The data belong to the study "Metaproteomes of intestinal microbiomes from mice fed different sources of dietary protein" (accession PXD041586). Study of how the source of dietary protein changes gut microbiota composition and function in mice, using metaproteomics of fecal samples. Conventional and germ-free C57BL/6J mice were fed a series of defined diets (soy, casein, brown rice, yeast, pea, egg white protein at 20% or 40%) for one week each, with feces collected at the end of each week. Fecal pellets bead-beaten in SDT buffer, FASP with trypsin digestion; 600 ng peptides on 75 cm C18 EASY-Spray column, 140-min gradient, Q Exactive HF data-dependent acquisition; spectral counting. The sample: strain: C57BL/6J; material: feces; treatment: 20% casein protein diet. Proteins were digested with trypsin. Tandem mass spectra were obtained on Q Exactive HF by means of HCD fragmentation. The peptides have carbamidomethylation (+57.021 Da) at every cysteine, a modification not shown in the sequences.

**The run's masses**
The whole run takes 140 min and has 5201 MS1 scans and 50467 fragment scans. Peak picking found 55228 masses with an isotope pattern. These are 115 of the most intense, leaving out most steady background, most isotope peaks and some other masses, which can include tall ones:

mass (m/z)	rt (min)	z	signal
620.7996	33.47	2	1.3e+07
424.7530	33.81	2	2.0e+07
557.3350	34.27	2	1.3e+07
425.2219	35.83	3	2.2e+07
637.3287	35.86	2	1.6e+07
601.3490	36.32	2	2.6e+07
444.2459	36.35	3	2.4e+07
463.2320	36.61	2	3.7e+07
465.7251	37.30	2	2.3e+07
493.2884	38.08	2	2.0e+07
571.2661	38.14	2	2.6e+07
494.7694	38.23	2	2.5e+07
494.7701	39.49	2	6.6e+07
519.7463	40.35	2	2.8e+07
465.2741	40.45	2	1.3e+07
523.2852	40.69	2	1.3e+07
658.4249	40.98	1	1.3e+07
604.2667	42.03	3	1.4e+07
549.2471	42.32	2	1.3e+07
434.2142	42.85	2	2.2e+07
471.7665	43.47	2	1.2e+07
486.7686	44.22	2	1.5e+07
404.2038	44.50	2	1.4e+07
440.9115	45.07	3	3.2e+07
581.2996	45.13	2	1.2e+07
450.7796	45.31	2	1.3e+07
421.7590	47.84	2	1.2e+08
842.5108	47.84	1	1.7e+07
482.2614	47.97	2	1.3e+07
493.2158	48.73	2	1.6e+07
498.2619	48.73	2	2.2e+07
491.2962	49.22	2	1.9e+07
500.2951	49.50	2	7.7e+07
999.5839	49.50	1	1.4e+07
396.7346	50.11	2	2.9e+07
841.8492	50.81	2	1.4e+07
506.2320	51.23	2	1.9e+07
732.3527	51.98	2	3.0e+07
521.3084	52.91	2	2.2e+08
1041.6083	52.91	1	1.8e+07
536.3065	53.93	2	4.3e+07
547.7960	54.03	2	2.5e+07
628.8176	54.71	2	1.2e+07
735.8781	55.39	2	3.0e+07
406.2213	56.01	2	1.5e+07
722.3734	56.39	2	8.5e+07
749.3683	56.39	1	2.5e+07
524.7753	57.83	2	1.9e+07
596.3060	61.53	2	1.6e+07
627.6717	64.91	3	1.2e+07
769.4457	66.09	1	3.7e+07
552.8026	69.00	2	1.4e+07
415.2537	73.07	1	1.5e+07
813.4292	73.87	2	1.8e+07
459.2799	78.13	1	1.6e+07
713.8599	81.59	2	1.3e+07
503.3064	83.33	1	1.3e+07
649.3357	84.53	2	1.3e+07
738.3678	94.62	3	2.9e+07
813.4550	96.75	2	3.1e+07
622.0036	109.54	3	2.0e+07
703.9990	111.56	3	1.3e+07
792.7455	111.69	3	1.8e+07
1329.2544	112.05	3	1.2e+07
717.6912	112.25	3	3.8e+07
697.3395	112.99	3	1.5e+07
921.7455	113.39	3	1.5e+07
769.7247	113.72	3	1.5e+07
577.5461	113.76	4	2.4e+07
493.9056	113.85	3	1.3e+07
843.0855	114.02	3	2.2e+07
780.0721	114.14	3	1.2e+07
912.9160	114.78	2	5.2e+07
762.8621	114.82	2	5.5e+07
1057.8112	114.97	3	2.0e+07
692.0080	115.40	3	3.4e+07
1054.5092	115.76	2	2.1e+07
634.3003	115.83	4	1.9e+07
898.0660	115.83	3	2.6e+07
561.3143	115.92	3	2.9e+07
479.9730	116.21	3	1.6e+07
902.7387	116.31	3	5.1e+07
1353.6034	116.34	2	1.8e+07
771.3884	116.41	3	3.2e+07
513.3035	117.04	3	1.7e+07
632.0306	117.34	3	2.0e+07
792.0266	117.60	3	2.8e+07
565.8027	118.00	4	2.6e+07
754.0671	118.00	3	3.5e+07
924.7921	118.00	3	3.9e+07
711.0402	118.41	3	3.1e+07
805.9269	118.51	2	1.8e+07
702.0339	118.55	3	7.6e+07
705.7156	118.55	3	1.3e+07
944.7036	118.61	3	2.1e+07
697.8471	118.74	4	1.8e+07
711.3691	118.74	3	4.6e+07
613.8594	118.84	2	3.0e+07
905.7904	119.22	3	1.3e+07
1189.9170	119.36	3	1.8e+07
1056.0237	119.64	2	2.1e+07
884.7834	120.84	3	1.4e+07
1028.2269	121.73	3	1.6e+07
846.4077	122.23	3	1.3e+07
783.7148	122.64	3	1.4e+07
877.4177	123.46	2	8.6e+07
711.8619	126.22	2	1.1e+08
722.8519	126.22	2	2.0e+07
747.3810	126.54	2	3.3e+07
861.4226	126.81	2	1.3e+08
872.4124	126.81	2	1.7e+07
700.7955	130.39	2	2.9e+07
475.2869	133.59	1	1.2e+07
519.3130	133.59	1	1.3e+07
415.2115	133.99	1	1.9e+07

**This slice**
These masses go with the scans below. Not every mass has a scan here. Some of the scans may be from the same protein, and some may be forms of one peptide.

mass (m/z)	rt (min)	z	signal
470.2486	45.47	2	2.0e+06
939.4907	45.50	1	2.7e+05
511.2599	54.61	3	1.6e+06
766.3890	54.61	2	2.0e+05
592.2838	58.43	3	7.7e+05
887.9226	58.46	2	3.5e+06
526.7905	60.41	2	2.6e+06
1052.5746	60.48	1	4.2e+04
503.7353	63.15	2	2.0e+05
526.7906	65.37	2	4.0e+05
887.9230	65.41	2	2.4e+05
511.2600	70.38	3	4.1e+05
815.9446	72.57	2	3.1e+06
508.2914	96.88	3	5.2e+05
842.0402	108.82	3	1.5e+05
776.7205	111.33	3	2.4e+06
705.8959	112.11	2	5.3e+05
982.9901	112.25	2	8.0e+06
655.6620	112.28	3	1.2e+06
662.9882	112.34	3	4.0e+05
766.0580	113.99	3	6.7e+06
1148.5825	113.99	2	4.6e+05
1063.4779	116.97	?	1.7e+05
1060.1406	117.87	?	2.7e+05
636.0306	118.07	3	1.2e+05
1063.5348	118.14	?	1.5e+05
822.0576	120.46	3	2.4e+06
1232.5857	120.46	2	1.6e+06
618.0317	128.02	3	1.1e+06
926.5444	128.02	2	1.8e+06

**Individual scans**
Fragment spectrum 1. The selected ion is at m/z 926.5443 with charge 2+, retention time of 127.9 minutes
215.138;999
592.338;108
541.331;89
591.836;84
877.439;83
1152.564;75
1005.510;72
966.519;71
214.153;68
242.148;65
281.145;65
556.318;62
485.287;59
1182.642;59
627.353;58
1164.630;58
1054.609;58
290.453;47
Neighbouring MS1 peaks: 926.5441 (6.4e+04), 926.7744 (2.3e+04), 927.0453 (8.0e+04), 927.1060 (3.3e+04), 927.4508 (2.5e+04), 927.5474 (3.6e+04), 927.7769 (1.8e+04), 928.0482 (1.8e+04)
Peptide: QLSIVVTALEGAAATLVPV (60%); or something else (40%)
From: Aminopeptidase NAALADL1 (Naaladl1, Q7M758, Mus musculus), if the peptide is right
Ion assignments:
y2 215.14
b2 242.15
b5 541.33
b10 1054.61
a2 214.15

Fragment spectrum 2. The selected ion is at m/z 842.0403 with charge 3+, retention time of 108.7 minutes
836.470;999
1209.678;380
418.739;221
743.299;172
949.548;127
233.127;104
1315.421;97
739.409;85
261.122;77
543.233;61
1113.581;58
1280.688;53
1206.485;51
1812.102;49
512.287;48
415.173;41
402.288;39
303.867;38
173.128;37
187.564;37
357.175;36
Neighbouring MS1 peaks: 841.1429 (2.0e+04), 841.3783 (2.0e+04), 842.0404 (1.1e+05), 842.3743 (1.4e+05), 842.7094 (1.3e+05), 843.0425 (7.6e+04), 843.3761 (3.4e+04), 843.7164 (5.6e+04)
Peptide: ISDDFGECCCAPYLPGGLHSLR (90%)
From: Cornifelin (Cnfn, Q6PCW6, Mus musculus)
Ion assignments:
y4 512.29
y7 739.41
y8 836.47
y8++ 418.74
y9 949.55
y11 1209.68
y12 1280.69
b11 1315.42
a2 173.13
int(PY-CO) 233.13
int(PY) 261.12

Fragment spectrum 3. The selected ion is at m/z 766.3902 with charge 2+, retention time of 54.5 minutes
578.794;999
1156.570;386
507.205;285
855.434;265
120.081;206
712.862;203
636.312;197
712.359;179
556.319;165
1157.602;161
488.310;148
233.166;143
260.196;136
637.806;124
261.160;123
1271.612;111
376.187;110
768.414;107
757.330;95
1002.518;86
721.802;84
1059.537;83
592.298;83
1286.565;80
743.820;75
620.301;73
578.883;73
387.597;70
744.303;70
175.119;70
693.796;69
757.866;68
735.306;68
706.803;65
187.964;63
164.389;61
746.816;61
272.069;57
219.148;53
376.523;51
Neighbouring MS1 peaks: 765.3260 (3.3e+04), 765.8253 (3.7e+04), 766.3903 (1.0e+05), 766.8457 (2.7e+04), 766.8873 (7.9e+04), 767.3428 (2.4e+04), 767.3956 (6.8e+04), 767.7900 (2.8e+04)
Peptide: FLDPGFSSHQAVAR (99%)
From: Aminopeptidase NAALADL1 (Naaladl1, Q7M758, Mus musculus)
Ion assignments:
y1 175.12
y7 768.41
y9 1002.52
y10 1059.54
y11++ 578.79
y12 1271.61
y12++ 636.31
b2 261.16
b3 376.19
a2 233.17
F immonium 120.08

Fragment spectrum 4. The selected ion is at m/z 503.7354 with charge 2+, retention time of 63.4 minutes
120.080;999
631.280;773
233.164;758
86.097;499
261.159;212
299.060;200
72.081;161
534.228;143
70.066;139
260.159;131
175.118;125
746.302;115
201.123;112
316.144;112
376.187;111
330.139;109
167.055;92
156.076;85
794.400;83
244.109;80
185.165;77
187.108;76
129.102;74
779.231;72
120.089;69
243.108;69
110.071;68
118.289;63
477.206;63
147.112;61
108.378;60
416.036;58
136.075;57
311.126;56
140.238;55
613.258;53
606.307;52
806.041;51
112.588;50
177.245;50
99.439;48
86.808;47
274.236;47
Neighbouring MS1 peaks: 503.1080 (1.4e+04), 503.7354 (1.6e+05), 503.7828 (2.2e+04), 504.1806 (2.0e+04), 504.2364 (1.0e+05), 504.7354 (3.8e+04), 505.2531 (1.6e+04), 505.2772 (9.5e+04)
Against scan 3, the neutral mass is about 525.31 Da lighter. The peaks in common include that scan's b2 and b3. Shifted by that mass, divided by the ion's charge: scan 3's y7 to 243.11 (y2 here), y9 to 477.21 (y4 here), y10 to 534.23 (y5 here), y11++ to 316.14 (y6++ here), y12 to 746.30 (y7 here).
Peptide: FLDPGFSSH (99%)
From: Aminopeptidase NAALADL1 (Naaladl1, Q7M758, Mus musculus)
Ion assignments:
y1 156.08
y2 243.11
y3 330.14
y4 477.21
y5 534.23
y6 631.28
y6++ 316.14
y7 746.30
b2 261.16
b3 376.19
a2 233.16
P immonium 70.07
L/I immonium 86.10
H immonium 110.07
F immonium 120.08

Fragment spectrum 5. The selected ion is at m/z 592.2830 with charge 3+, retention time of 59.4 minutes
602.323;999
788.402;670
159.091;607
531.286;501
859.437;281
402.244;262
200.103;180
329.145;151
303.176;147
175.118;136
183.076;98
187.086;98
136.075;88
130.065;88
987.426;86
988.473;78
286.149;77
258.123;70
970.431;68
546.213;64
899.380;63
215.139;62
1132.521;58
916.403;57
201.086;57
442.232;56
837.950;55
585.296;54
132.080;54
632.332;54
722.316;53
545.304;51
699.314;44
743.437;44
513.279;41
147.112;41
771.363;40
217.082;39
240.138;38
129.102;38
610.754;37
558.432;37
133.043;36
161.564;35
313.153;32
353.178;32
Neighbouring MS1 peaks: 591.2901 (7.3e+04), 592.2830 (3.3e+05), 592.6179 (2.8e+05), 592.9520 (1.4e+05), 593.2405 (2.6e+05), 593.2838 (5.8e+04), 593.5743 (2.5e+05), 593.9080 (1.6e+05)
Peptide: AQEINSGSEAWAEVQR (99%)
From: Aminopeptidase NAALADL1 (Naaladl1, Q7M758, Mus musculus)
Ion assignments:
y1 175.12
y2 303.18
y3 402.24
y4 531.29
y5 602.32
y6 788.40
y7 859.44
y8 988.47
y10 1132.52
b2 200.10
b3 329.15
b4 442.23
b9 916.40
b10 987.43
y2-NH3 286.15
y4-H2O 513.28
y5-NH3 585.30
b2-NH3 183.08
b9-NH3 899.38
int(EA) 201.09
int(SE) 217.08
int(AW) 258.12
W immonium 159.09

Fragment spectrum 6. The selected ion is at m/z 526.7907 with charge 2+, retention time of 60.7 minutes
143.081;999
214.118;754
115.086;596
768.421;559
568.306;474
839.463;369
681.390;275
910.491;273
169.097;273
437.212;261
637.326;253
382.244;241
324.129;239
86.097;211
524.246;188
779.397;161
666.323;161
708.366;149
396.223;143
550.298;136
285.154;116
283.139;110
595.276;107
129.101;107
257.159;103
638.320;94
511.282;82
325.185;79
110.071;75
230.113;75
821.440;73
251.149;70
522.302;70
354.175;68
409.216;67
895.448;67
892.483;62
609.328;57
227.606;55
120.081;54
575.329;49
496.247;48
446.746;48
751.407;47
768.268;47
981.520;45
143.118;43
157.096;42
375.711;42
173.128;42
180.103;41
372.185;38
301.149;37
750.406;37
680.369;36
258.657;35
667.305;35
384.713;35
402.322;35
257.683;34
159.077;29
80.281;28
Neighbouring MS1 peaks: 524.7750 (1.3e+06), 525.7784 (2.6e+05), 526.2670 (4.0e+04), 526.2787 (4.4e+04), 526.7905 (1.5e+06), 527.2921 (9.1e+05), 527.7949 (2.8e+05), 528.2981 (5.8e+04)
Peptide: AAAASLGEHIL (99%)
From: Aminopeptidase NAALADL1 (Naaladl1, Q7M758, Mus musculus)
Ion assignments:
y3 382.24
y4 511.28
y5 568.31
y6 681.39
y7 768.42
y7++ 384.71
y8 839.46
y9 910.49
b2 143.08
b3 214.12
b4 285.15
b5 372.19
y5-H2O 550.30
y7-H2O 750.41
y7-H2O++ 375.71
y8-H2O 821.44
y9-H2O 892.48
y9-H2O++ 446.75
b5-H2O 354.18
a2 115.09
a4 257.16
int(AS) 159.08
int(AAS) 230.11
int(HI) 251.15
int(AAAS) 301.15
int(GEH) 324.13
int(LGEH) 437.21
L/I immonium 86.10
H immonium 110.07

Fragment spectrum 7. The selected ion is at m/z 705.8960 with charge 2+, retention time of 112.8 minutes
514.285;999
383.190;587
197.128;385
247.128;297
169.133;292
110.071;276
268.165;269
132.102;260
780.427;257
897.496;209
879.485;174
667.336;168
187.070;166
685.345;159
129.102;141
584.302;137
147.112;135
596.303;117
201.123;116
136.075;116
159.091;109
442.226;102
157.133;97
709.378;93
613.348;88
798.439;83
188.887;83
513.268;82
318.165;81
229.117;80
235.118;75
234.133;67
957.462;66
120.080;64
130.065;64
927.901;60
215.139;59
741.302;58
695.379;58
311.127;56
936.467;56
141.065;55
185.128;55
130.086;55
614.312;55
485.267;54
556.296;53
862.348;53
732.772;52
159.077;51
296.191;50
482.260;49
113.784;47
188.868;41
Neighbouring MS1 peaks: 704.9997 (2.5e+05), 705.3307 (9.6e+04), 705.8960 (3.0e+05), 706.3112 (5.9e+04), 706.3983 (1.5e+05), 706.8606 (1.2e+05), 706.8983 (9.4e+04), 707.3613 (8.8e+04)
Peptide: ALEGAAATLVPVADL (99%)
From: Aminopeptidase NAALADL1 (Naaladl1, Q7M758, Mus musculus)
Ion assignments:
y1 132.10
y2 247.13
y3 318.17
y5 514.29
y6 613.35
b2 185.13
b5 442.23
b6 513.27
b7 584.30
b8 685.35
b9 798.44
b10 897.50
y2-H2O 229.12
b8-H2O 667.34
b9-H2O 780.43
b10-H2O 879.49
a2 157.13
a6 485.27
int(EG-CO) 159.08
int(VP-CO) 169.13
int(EG) 187.07
int(VP) 197.13
int(TL) 215.14
int(PVA) 268.17
int(PVAD) 383.19

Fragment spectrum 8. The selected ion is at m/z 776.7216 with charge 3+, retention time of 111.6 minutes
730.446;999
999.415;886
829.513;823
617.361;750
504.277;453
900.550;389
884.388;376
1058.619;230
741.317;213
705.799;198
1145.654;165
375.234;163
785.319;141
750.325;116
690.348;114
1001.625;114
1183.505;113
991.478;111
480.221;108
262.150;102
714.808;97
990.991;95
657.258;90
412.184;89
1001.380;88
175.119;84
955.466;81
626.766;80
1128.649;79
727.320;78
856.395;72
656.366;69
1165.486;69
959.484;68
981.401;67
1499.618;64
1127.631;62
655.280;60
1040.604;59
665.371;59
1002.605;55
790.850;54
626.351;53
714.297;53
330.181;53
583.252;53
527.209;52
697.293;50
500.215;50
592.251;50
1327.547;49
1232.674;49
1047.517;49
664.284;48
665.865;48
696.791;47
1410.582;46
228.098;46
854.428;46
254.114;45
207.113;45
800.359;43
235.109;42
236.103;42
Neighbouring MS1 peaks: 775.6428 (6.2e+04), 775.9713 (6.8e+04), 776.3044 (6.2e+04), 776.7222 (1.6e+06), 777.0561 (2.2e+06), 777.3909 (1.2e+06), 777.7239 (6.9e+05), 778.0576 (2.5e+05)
Peptide: DSW[Dioxidation]VHGAVDPSSGTAVLLEISR (80%); or something else (20%)
From: Aminopeptidase NAALADL1 (Naaladl1, Q7M758, Mus musculus), if the peptide is right
Ion assignments:
y1 175.12
y2 262.15
y3 375.23
y4 504.28
y5 617.36
y6 730.45
y7 829.51
y8 900.55
y10 1058.62
y11 1145.65
y12 1232.67
y13++ 665.37
b5 657.26
b7 785.32
b8 884.39
b9 999.42
b9++ 500.22
b11 1183.51
b11++ 592.25
b13 1327.55
b13++ 664.28
b14++ 714.81
b15 1499.62
b15++ 750.33
b17++ 856.40
y10-H2O 1040.60
y11-H2O 1127.63
y13-H2O++ 656.37
b9-H2O 981.40
b11-H2O 1165.49
b11-H2O++ 583.25
b12-H2O++ 626.77
b13-H2O++ 655.28
b14-H2O 1410.58
b14-H2O++ 705.80
b15-H2O++ 741.32
b16-H2O++ 790.85

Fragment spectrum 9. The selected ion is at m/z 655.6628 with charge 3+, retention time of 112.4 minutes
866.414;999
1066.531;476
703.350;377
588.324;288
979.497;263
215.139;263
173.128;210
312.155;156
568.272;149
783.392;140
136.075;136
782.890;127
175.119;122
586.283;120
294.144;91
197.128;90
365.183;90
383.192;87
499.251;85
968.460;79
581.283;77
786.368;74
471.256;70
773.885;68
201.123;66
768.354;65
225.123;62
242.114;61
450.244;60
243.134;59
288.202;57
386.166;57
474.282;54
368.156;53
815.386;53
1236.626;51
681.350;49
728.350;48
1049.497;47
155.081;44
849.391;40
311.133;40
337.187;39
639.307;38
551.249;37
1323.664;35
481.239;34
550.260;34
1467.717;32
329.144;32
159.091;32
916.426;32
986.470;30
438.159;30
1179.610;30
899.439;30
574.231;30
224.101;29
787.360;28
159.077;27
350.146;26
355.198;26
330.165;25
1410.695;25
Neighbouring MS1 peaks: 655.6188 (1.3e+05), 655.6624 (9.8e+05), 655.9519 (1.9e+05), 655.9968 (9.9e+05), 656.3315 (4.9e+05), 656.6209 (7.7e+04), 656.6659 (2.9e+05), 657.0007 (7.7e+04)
Peptide: EISAPGSSGLSIYDNWIR (99%)
From: Aminopeptidase NAALADL1 (Naaladl1, Q7M758, Mus musculus)
Ion assignments:
y1 175.12
y2 288.20
y3 474.28
y4 588.32
y5 703.35
y6 866.41
y7 979.50
y8 1066.53
y9 1179.61
y10 1236.63
y11 1323.66
y12 1410.70
y13 1467.72
y14++ 782.89
b2 243.13
b3 330.17
b9 786.37
b10 899.44
b11 986.47
y6-NH3 849.39
y8-NH3 1049.50
y14-H2O++ 773.89
b2-H2O 225.12
b3-H2O 312.16
b4-H2O 383.19
b9-H2O 768.35
b11-H2O 968.46
a2 215.14
int(PG) 155.08
int(SA) 159.08
int(PGS-H2O) 224.10
int(PGS) 242.11
int(PGSS) 329.14
int(PGSSG) 386.17
int(PGSSGL) 499.25
Y immonium 136.08
W immonium 159.09
y14++ isotope 783.39
Likely also present: SLEEDICSDTSFMFQR/3 at m/z 655.62, with b2 201.12, y3 450.24, b5 574.23, y4 581.28, y5 728.35, y6 815.39, y7 916.43

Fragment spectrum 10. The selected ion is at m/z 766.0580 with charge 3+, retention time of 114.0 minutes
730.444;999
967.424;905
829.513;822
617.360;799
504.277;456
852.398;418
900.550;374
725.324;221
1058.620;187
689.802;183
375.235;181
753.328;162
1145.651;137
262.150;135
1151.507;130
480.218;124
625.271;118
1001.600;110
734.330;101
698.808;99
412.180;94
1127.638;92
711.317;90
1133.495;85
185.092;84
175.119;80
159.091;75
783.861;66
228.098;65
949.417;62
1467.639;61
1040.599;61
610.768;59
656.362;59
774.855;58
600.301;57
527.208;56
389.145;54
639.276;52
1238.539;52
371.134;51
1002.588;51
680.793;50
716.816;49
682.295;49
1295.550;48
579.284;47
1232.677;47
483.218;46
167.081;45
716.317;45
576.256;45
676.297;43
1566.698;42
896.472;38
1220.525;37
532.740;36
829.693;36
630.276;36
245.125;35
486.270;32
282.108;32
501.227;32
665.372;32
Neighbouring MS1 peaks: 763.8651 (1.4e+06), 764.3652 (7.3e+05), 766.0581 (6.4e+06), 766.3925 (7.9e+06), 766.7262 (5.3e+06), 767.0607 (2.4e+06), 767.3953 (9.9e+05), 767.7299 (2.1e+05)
Peptide: DSWVHGAVDPSSGTAVLLEISR (99%)
From: Aminopeptidase NAALADL1 (Naaladl1, Q7M758, Mus musculus)
Ion assignments:
y1 175.12
y2 262.15
y3 375.24
y4 504.28
y5 617.36
y6 730.44
y7 829.51
y8 900.55
y9 1001.60
y10 1058.62
y11 1145.65
y12 1232.68
y13++ 665.37
b3 389.15
b5 625.27
b6 682.30
b7 753.33
b8 852.40
b9 967.42
b10++ 532.74
b11 1151.51
b11++ 576.26
b12 1238.54
b14++ 698.81
b15 1467.64
b15++ 734.33
b16++ 783.86
y2-NH3 245.13
y4-H2O 486.27
y10-H2O 1040.60
y11-H2O 1127.64
y13-H2O++ 656.36
y18-NH3++ 896.47
b3-H2O 371.13
b9-H2O 949.42
b11-H2O 1133.50
b12-H2O 1220.53
b12-H2O++ 610.77
b13-H2O++ 639.28
b14-H2O++ 689.80
b15-H2O++ 725.32
b16-H2O++ 774.86
int(PS-H2O) 167.08
int(PS) 185.09
int(PSSGTA) 501.23
W immonium 159.09

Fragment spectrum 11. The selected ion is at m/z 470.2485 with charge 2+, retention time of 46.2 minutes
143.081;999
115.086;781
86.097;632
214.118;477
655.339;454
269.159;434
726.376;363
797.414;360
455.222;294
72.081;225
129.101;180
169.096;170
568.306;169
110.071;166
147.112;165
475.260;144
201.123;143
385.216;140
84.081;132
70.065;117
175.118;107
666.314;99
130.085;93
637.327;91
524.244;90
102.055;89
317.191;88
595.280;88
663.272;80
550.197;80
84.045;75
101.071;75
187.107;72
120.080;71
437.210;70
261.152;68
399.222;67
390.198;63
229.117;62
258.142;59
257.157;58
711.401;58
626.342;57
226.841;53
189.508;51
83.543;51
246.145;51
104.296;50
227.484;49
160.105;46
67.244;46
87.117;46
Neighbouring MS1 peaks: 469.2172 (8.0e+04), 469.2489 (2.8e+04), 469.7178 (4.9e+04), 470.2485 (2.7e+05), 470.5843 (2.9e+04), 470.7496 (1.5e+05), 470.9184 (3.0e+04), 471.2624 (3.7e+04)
Compared with scan 6, this peptide measures about 113.08 Da lighter. The peaks in common include scan 6's b2 and b3. Moved by the same mass: scan 6's y3 to 269.16 (y2 here), y5 to 455.22 (y4 here), y6 to 568.31 (y5 here), y7 to 655.34 (y6 here), y8 to 726.38 (y7 here).
Peptide: AAAASLGEHI (99%)
From: Aminopeptidase NAALADL1 (Naaladl1, Q7M758, Mus musculus)
Ion assignments:
y2 269.16
y4 455.22
y5 568.31
y6 655.34
y7 726.38
y8 797.41
b2 143.08
b3 214.12
y4-H2O 437.21
y6-H2O 637.33
a2 115.09
int(SL) 201.12
int(SLG) 258.14
E-H2O immonium 84.05
L/I immonium 86.10
E immonium 102.06
H immonium 110.07

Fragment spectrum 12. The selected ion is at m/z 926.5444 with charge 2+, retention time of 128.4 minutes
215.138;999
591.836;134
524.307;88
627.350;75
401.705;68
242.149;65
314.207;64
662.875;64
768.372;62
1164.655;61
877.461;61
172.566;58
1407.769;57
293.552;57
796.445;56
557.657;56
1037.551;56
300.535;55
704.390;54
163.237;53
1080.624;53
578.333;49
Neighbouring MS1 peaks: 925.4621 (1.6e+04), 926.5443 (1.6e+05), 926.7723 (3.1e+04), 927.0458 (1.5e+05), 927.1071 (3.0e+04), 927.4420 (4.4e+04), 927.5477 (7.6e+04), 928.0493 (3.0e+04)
Peptide: QLSIVVTALEGAAATLVPV (60%); or something else (40%)
From: Aminopeptidase NAALADL1 (Naaladl1, Q7M758, Mus musculus), if the peptide is right
Ion assignments:
y2 215.14
y3 314.21
b2 242.15
b5-NH3 524.31
b12-H2O 1164.66
b15-H2O 1407.77

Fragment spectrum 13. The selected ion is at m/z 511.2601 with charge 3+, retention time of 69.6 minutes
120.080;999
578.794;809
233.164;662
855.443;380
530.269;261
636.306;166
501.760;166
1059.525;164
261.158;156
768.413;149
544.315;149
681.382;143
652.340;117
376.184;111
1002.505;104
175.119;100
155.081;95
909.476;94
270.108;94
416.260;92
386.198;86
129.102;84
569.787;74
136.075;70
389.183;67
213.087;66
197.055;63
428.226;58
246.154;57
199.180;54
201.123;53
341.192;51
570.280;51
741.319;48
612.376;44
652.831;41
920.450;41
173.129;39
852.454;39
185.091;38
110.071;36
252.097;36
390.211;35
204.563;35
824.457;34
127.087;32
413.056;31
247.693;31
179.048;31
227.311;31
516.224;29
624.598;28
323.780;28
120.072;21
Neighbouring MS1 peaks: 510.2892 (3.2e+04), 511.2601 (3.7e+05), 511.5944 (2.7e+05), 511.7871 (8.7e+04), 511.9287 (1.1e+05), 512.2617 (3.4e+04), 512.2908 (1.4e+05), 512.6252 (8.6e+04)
The same neutral mass as scan 3, in a different charge state, but 15 min later. Recurring here: scan 3's b2, b3, y1, y7, y9, y10, y11++ and y12++.
Peptide: FLDPGFSSHQAVAR (99%)
From: Aminopeptidase NAALADL1 (Naaladl1, Q7M758, Mus musculus)
Ion assignments:
y1 175.12
y2 246.15
y4 416.26
y5 544.32
y6 681.38
y6++ 341.19
y7 768.41
y8 855.44
y8++ 428.23
y9 1002.51
y9++ 501.76
y10 1059.53
y11++ 578.79
y11+++ 386.20
y12++ 636.31
b2 261.16
b3 376.18
b5 530.27
y11-H2O++ 569.79
y11-NH3++ 570.28
a2 233.16
int(PG-CO) 127.09
int(PG) 155.08
int(DP-CO) 185.09
int(DP) 213.09
int(DPG) 270.11
int(PGFS) 389.18
H immonium 110.07
F immonium 120.08

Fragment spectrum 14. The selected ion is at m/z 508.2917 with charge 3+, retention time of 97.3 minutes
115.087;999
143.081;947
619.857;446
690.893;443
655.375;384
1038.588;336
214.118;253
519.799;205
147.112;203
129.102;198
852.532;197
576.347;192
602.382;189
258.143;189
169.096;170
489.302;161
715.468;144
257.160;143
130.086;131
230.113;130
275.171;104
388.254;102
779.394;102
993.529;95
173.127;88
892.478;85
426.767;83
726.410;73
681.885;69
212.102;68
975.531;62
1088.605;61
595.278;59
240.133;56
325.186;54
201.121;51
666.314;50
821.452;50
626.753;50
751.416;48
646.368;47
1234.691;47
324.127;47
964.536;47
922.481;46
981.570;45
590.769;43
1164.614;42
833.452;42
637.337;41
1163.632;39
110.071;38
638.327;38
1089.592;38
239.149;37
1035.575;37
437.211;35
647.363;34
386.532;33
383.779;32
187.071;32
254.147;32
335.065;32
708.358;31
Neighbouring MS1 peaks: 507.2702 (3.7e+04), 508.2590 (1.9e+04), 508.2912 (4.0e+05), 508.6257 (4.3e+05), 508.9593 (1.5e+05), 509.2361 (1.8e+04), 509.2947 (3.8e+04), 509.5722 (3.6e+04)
Against scan 6, this peptide measures about 470.29 Da heavier. The peaks in common include that scan's b2 and b3. Moved by the same mass, divided by the ion's charge: scan 6's y3 to 852.53 (y7 here), y4 to 981.57 (y8 here), y5 to 1038.59 (y9 here), y7++ to 619.86 (y11++ here).
Peptide: AAAASLGEHILTLQK (99%)
From: Aminopeptidase NAALADL1 (Naaladl1, Q7M758, Mus musculus)
Ion assignments:
y1 147.11
y2 275.17
y3 388.25
y4 489.30
y5 602.38
y6 715.47
y7 852.53
y7++ 426.77
y8 981.57
y9 1038.59
y9++ 519.80
y10++ 576.35
y11++ 619.86
y12++ 655.38
y13++ 690.89
y14++ 726.41
b2 143.08
b3 214.12
y1-H2O 129.10
y1-NH3 130.09
y2-H2O 257.16
y2-NH3 258.14
y8-NH3 964.54
y12-H2O++ 646.37
y13-H2O++ 681.89
a2 115.09
int(SL-CO) 173.13
int(GE) 187.07
int(SL) 201.12
int(AAS-H2O) 212.10
int(AAS) 230.11
int(GEH) 324.13
int(LGEH) 437.21
H immonium 110.07

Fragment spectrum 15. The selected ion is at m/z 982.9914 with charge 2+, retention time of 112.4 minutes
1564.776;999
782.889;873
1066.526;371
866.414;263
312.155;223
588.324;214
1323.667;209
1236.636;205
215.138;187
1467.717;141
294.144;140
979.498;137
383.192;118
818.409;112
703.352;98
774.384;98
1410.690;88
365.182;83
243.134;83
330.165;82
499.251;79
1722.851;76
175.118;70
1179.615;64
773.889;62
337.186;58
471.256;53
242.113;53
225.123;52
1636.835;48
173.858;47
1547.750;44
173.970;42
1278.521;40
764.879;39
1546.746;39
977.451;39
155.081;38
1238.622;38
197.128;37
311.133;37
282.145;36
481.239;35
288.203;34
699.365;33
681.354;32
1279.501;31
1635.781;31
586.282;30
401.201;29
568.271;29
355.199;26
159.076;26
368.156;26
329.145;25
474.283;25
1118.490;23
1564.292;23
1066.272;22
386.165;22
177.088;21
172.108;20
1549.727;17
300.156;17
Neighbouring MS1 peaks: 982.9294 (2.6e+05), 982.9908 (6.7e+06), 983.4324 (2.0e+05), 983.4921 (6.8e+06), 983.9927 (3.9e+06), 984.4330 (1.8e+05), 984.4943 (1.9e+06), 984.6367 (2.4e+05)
The same neutral mass as scan 9, in a different charge state and at about the same time. Shared peaks include that scan's y7, y8, y9, y10, y11, y12, y13 and y14++.
Peptide: EISAPGSSGLSIYDNWIR (99%)
From: Aminopeptidase NAALADL1 (Naaladl1, Q7M758, Mus musculus)
Ion assignments:
y1 175.12
y2 288.20
y3 474.28
y4 588.32
y5 703.35
y6 866.41
y7 979.50
y8 1066.53
y9 1179.62
y10 1236.64
y11 1323.67
y12 1410.69
y13 1467.72
y14 1564.78
y14++ 782.89
y15++ 818.41
y16 1722.85
b2 243.13
b3 330.17
b4 401.20
y14-NH3 1547.75
y14-H2O++ 773.89
y14-NH3++ 774.38
b2-H2O 225.12
b3-H2O 312.16
b4-H2O 383.19
a2 215.14
int(PG) 155.08
int(SA) 159.08
int(PGS) 242.11
int(PGSS) 329.15
int(PGSSG) 386.17
int(PGSSGL) 499.25

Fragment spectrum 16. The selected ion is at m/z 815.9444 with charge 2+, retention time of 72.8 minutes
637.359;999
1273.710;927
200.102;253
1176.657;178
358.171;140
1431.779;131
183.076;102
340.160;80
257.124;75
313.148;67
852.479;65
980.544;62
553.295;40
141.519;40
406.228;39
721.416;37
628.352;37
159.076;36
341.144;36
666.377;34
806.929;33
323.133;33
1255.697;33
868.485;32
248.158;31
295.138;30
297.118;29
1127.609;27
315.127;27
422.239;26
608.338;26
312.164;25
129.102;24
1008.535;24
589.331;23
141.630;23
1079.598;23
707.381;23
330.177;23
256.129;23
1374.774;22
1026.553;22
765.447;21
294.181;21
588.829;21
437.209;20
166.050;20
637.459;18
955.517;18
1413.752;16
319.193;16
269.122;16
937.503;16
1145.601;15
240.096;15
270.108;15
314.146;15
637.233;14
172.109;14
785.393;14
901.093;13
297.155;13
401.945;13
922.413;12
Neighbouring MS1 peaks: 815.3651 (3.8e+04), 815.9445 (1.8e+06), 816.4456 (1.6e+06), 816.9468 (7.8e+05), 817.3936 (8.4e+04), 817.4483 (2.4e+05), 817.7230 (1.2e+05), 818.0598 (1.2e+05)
Peptide: AQGTPPVQSVIFSATK (99%)
From: Aminopeptidase NAALADL1 (Naaladl1, Q7M758, Mus musculus)
Ion assignments:
y2 248.16
y3 319.19
y4 406.23
y5 553.30
y6 666.38
y7 765.45
y8 852.48
y9 980.54
y10 1079.60
y11 1176.66
y11++ 588.83
y12 1273.71
y12++ 637.36
y14 1431.78
b2 200.10
b3 257.12
b4 358.17
y1-H2O 129.10
y12-H2O 1255.70
y12-H2O++ 628.35
y14-H2O++ 707.38
b2-NH3 183.08
b3-NH3 240.10
b4-H2O 340.16
b4-NH3 341.14
b5-H2O 437.21
a2 172.11
a4 330.18
p-H2O++ 806.93
int(GT) 159.08
int(GTP) 256.13
int(PPV) 294.18
int(PPVQ) 422.24
int(PPVQSV) 608.34
y11++ isotope 589.33

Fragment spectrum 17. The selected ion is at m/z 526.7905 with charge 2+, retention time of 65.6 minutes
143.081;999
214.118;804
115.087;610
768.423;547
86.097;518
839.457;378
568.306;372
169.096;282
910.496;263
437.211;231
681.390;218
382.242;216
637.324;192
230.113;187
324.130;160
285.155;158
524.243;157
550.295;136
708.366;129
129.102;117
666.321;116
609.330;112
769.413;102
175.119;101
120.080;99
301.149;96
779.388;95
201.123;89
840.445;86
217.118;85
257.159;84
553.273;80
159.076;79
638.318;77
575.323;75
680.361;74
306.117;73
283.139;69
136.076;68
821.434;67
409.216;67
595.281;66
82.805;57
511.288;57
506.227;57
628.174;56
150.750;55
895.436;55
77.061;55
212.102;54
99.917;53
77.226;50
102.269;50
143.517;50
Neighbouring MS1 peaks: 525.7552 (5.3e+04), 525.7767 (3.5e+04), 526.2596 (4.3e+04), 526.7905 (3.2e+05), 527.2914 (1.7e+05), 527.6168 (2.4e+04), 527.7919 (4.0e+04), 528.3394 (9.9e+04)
The same precursor as scan 6, but 5 min later. The peaks in common include scan 6's b4, y3, y4, y5, y6, y7, y8 and y9.
Peptide: AAAASLGEHIL (99%)
From: Aminopeptidase NAALADL1 (Naaladl1, Q7M758, Mus musculus)
Ion assignments:
y3 382.24
y4 511.29
y5 568.31
y6 681.39
y7 768.42
y8 839.46
y9 910.50
b2 143.08
b3 214.12
b4 285.16
y5-H2O 550.30
a2 115.09
a4 257.16
int(AS) 159.08
int(SL) 201.12
int(AAS-H2O) 212.10
int(AAS) 230.11
int(AAAS) 301.15
int(GEH-H2O) 306.12
int(GEH) 324.13
int(LGEH) 437.21
L/I immonium 86.10

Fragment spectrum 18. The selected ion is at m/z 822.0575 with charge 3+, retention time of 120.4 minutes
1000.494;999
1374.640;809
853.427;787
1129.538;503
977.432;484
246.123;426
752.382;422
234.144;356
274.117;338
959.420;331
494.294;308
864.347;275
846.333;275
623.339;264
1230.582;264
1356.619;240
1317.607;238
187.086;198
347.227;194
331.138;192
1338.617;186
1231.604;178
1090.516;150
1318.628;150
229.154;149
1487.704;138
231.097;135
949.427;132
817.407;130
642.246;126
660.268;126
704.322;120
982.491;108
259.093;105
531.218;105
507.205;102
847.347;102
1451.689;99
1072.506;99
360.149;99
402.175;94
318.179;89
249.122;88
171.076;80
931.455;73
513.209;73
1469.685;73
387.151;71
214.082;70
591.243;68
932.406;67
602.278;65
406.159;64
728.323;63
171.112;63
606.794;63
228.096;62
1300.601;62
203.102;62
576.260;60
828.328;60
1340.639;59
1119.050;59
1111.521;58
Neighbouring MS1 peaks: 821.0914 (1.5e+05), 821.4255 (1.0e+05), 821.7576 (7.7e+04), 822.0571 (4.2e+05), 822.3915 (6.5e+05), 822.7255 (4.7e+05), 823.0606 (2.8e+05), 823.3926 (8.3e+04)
Peptide: SWGAEEFGLIGSTEFTEEFLSK (99%)
From: Aminopeptidase NAALADL1 (Naaladl1, Q7M758, Mus musculus)
Ion assignments:
y2 234.14
y3 347.23
y4 494.29
y5 623.34
y6 752.38
y7 853.43
y8 1000.49
y9 1129.54
y10 1230.58
y11 1317.61
y12 1374.64
b2 274.12
b3 331.14
b4 402.18
b5 531.22
b8 864.35
b9 977.43
b10 1090.52
y8-H2O 982.49
y9-H2O 1111.52
y10-H2O++ 606.79
y11-NH3 1300.60
y12-H2O 1356.62
b5-H2O 513.21
b6-H2O 642.25
b8-H2O 846.33
b9-H2O 959.42
b10-H2O 1072.51
a2 246.12
int(GL) 171.11
int(TE-CO) 203.10
int(TE) 231.10
int(FT) 249.12
int(EE) 259.09
int(FGL) 318.18
int(GAEE) 387.15
int(EEF) 406.16
int(EFTE) 507.21

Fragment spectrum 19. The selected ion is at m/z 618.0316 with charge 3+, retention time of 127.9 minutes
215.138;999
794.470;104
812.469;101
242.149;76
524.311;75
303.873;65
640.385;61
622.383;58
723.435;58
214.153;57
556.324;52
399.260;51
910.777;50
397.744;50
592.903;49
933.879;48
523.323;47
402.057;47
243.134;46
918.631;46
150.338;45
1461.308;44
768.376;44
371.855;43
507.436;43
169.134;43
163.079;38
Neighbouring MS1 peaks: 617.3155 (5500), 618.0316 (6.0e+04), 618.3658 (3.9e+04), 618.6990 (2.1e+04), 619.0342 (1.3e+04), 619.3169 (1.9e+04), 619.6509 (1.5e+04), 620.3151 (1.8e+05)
Peptide: QLSIVVTALEGAAATLVPV (60%); or something else (40%)
From: Aminopeptidase NAALADL1 (Naaladl1, Q7M758, Mus musculus), if the peptide is right
Ion assignments:
y2 215.14
b2 242.15
b5-H2O 523.32
b5-NH3 524.31
b6-H2O 622.38
b7-H2O 723.44
b8-H2O 794.47
a2 214.15
int(LE) 243.13
int(SIVV) 399.26

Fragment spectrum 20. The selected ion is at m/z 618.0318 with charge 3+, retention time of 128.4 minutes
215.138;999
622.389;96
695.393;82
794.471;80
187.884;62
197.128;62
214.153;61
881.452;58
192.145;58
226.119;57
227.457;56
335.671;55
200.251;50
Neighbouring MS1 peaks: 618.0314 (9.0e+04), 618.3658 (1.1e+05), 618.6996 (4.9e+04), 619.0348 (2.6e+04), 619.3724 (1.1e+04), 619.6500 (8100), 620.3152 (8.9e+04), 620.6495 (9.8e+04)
Peptide: QLSIVVTALEGAAATLVPV (60%); or something else (40%)
From: Aminopeptidase NAALADL1 (Naaladl1, Q7M758, Mus musculus), if the peptide is right
Ion assignments:
y2 215.14
y2-H2O 197.13
b6-H2O 622.39
b8-H2O 794.47
a2 214.15

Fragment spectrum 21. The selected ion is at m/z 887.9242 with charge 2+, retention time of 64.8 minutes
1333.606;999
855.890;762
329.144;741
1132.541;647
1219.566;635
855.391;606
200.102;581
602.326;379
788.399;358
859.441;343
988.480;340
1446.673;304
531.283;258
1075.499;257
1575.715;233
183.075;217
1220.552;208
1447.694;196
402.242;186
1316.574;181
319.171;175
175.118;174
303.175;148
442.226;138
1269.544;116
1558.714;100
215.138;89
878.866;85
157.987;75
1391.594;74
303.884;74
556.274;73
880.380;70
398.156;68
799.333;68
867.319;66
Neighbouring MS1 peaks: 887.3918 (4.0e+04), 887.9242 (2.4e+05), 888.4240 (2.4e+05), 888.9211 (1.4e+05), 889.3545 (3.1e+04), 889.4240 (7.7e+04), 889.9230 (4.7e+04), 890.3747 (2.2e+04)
Same neutral mass as scan 5, in a different charge state, but 5 min later. Recurring here: that scan's y2, y3, y4, y5, y6, y7, y8 and y10.
Peptide: AQEINSGSEAWAEVQR (99%)
From: Aminopeptidase NAALADL1 (Naaladl1, Q7M758, Mus musculus)
Ion assignments:
y1 175.12
y2 303.18
y3 402.24
y4 531.28
y5 602.33
y6 788.40
y7 859.44
y8 988.48
y9 1075.50
y10 1132.54
y11 1219.57
y12 1333.61
y13 1446.67
y14 1575.72
b2 200.10
b3 329.14
b4 442.23
b5 556.27
y12-NH3 1316.57
y14-NH3 1558.71
b2-NH3 183.08

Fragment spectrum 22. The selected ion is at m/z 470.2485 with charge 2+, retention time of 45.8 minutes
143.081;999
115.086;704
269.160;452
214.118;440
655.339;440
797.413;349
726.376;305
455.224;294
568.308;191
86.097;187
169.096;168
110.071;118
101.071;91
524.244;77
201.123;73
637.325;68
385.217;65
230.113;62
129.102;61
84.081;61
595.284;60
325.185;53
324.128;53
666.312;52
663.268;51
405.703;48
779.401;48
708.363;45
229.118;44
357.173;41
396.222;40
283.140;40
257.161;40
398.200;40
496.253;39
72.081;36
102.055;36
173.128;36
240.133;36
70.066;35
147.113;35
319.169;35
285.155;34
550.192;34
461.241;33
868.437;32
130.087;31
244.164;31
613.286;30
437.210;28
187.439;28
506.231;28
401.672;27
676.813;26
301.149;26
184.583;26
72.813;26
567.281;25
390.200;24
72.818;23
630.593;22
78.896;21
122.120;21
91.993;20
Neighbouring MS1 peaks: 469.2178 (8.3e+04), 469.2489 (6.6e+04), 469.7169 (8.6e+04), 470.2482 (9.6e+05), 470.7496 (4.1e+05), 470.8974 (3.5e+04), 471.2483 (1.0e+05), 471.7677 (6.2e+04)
The same precursor as scan 11 and at about the same time. Recurring here: that scan's b2, b3, y2, y4, y5, y6, y7 and y8.
Peptide: AAAASLGEHI (99%)
From: Aminopeptidase NAALADL1 (Naaladl1, Q7M758, Mus musculus)
Ion assignments:
y2 269.16
y3 398.20
y4 455.22
y5 568.31
y6 655.34
y7 726.38
y8 797.41
b2 143.08
b3 214.12
b4 285.16
y4-H2O 437.21
y6-H2O 637.33
y6-H2O++ 319.17
y7-H2O 708.36
y8-H2O 779.40
a2 115.09
a4 257.16
p-H2O++ 461.24
int(SL-CO) 173.13
int(SL) 201.12
int(AAS) 230.11
int(AAAS) 301.15
int(GEH) 324.13
L/I immonium 86.10
E immonium 102.06
H immonium 110.07

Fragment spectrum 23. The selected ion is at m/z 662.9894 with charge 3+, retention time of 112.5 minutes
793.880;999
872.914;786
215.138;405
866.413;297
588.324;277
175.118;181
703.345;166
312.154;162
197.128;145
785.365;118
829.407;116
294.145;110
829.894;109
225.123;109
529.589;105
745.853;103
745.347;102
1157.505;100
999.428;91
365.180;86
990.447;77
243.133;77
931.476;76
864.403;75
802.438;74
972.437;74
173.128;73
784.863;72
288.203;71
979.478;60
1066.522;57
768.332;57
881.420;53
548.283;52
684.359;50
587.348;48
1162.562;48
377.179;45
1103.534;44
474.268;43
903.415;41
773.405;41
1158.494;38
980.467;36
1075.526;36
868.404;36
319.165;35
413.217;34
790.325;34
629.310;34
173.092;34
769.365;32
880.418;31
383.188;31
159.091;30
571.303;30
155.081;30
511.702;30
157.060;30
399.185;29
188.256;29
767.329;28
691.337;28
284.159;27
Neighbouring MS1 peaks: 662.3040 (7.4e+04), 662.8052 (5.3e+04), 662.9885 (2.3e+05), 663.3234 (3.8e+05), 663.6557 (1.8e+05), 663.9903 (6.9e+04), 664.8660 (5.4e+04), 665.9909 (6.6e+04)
Peptide: unidentified

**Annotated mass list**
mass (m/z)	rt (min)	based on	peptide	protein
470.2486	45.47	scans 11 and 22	AAAASLGEHI	Naaladl1
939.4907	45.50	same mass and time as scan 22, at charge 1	AAAASLGEHI	Naaladl1
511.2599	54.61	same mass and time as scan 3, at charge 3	FLDPGFSSHQAVAR	Naaladl1
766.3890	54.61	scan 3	FLDPGFSSHQAVAR	Naaladl1
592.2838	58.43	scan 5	AQEINSGSEAWAEVQR	Naaladl1
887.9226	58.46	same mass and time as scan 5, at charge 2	AQEINSGSEAWAEVQR	Naaladl1
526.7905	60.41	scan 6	AAAASLGEHIL	Naaladl1
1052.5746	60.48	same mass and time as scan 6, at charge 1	AAAASLGEHIL	Naaladl1
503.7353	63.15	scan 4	FLDPGFSSH	Naaladl1
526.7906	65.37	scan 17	AAAASLGEHIL	Naaladl1
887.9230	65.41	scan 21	AQEINSGSEAWAEVQR	Naaladl1
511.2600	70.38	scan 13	FLDPGFSSHQAVAR	Naaladl1
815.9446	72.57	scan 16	AQGTPPVQSVIFSATK	Naaladl1
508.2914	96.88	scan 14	AAAASLGEHILTLQK	Naaladl1
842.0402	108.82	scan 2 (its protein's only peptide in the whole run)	ISDDFGECCCAPYLPGGLHSLR	Cnfn (rests on one peptide)
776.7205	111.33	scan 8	DSW[Dioxidation]VHGAVDPSSGTAVLLEISR (uncertain)	Naaladl1, if the peptide is right
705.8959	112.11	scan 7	ALEGAAATLVPVADL	Naaladl1
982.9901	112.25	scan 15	EISAPGSSGLSIYDNWIR	Naaladl1
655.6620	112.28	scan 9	EISAPGSSGLSIYDNWIR	Naaladl1
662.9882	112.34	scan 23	not assigned	-
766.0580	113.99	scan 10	DSWVHGAVDPSSGTAVLLEISR	Naaladl1
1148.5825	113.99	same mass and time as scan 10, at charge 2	DSWVHGAVDPSSGTAVLLEISR	Naaladl1
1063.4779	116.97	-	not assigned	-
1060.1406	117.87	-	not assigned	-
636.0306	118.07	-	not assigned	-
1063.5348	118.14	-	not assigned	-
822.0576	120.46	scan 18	SWGAEEFGLIGSTEFTEEFLSK	Naaladl1
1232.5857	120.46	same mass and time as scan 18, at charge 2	SWGAEEFGLIGSTEFTEEFLSK	Naaladl1
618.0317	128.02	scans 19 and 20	QLSIVVTALEGAAATLVPV (uncertain)	Naaladl1, if the peptide is right
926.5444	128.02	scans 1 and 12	QLSIVVTALEGAAATLVPV (uncertain)	Naaladl1, if the peptide is right

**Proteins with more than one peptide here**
- Scans 3, 4, 5, 6, 7, 9, 10, 11, 13, 14, 15, 16, 17, 18, 21 and 22: 11 peptides of Aminopeptidase NAALADL1 (Naaladl1, Q7M758, Mus musculus). These scans cover residues 375-396, 417-438, 461-494, 562-575, 635-649, 708-723 and 731-745 of its 745 residues. Scans 1, 8, 12, 19 and 20 may belong here too.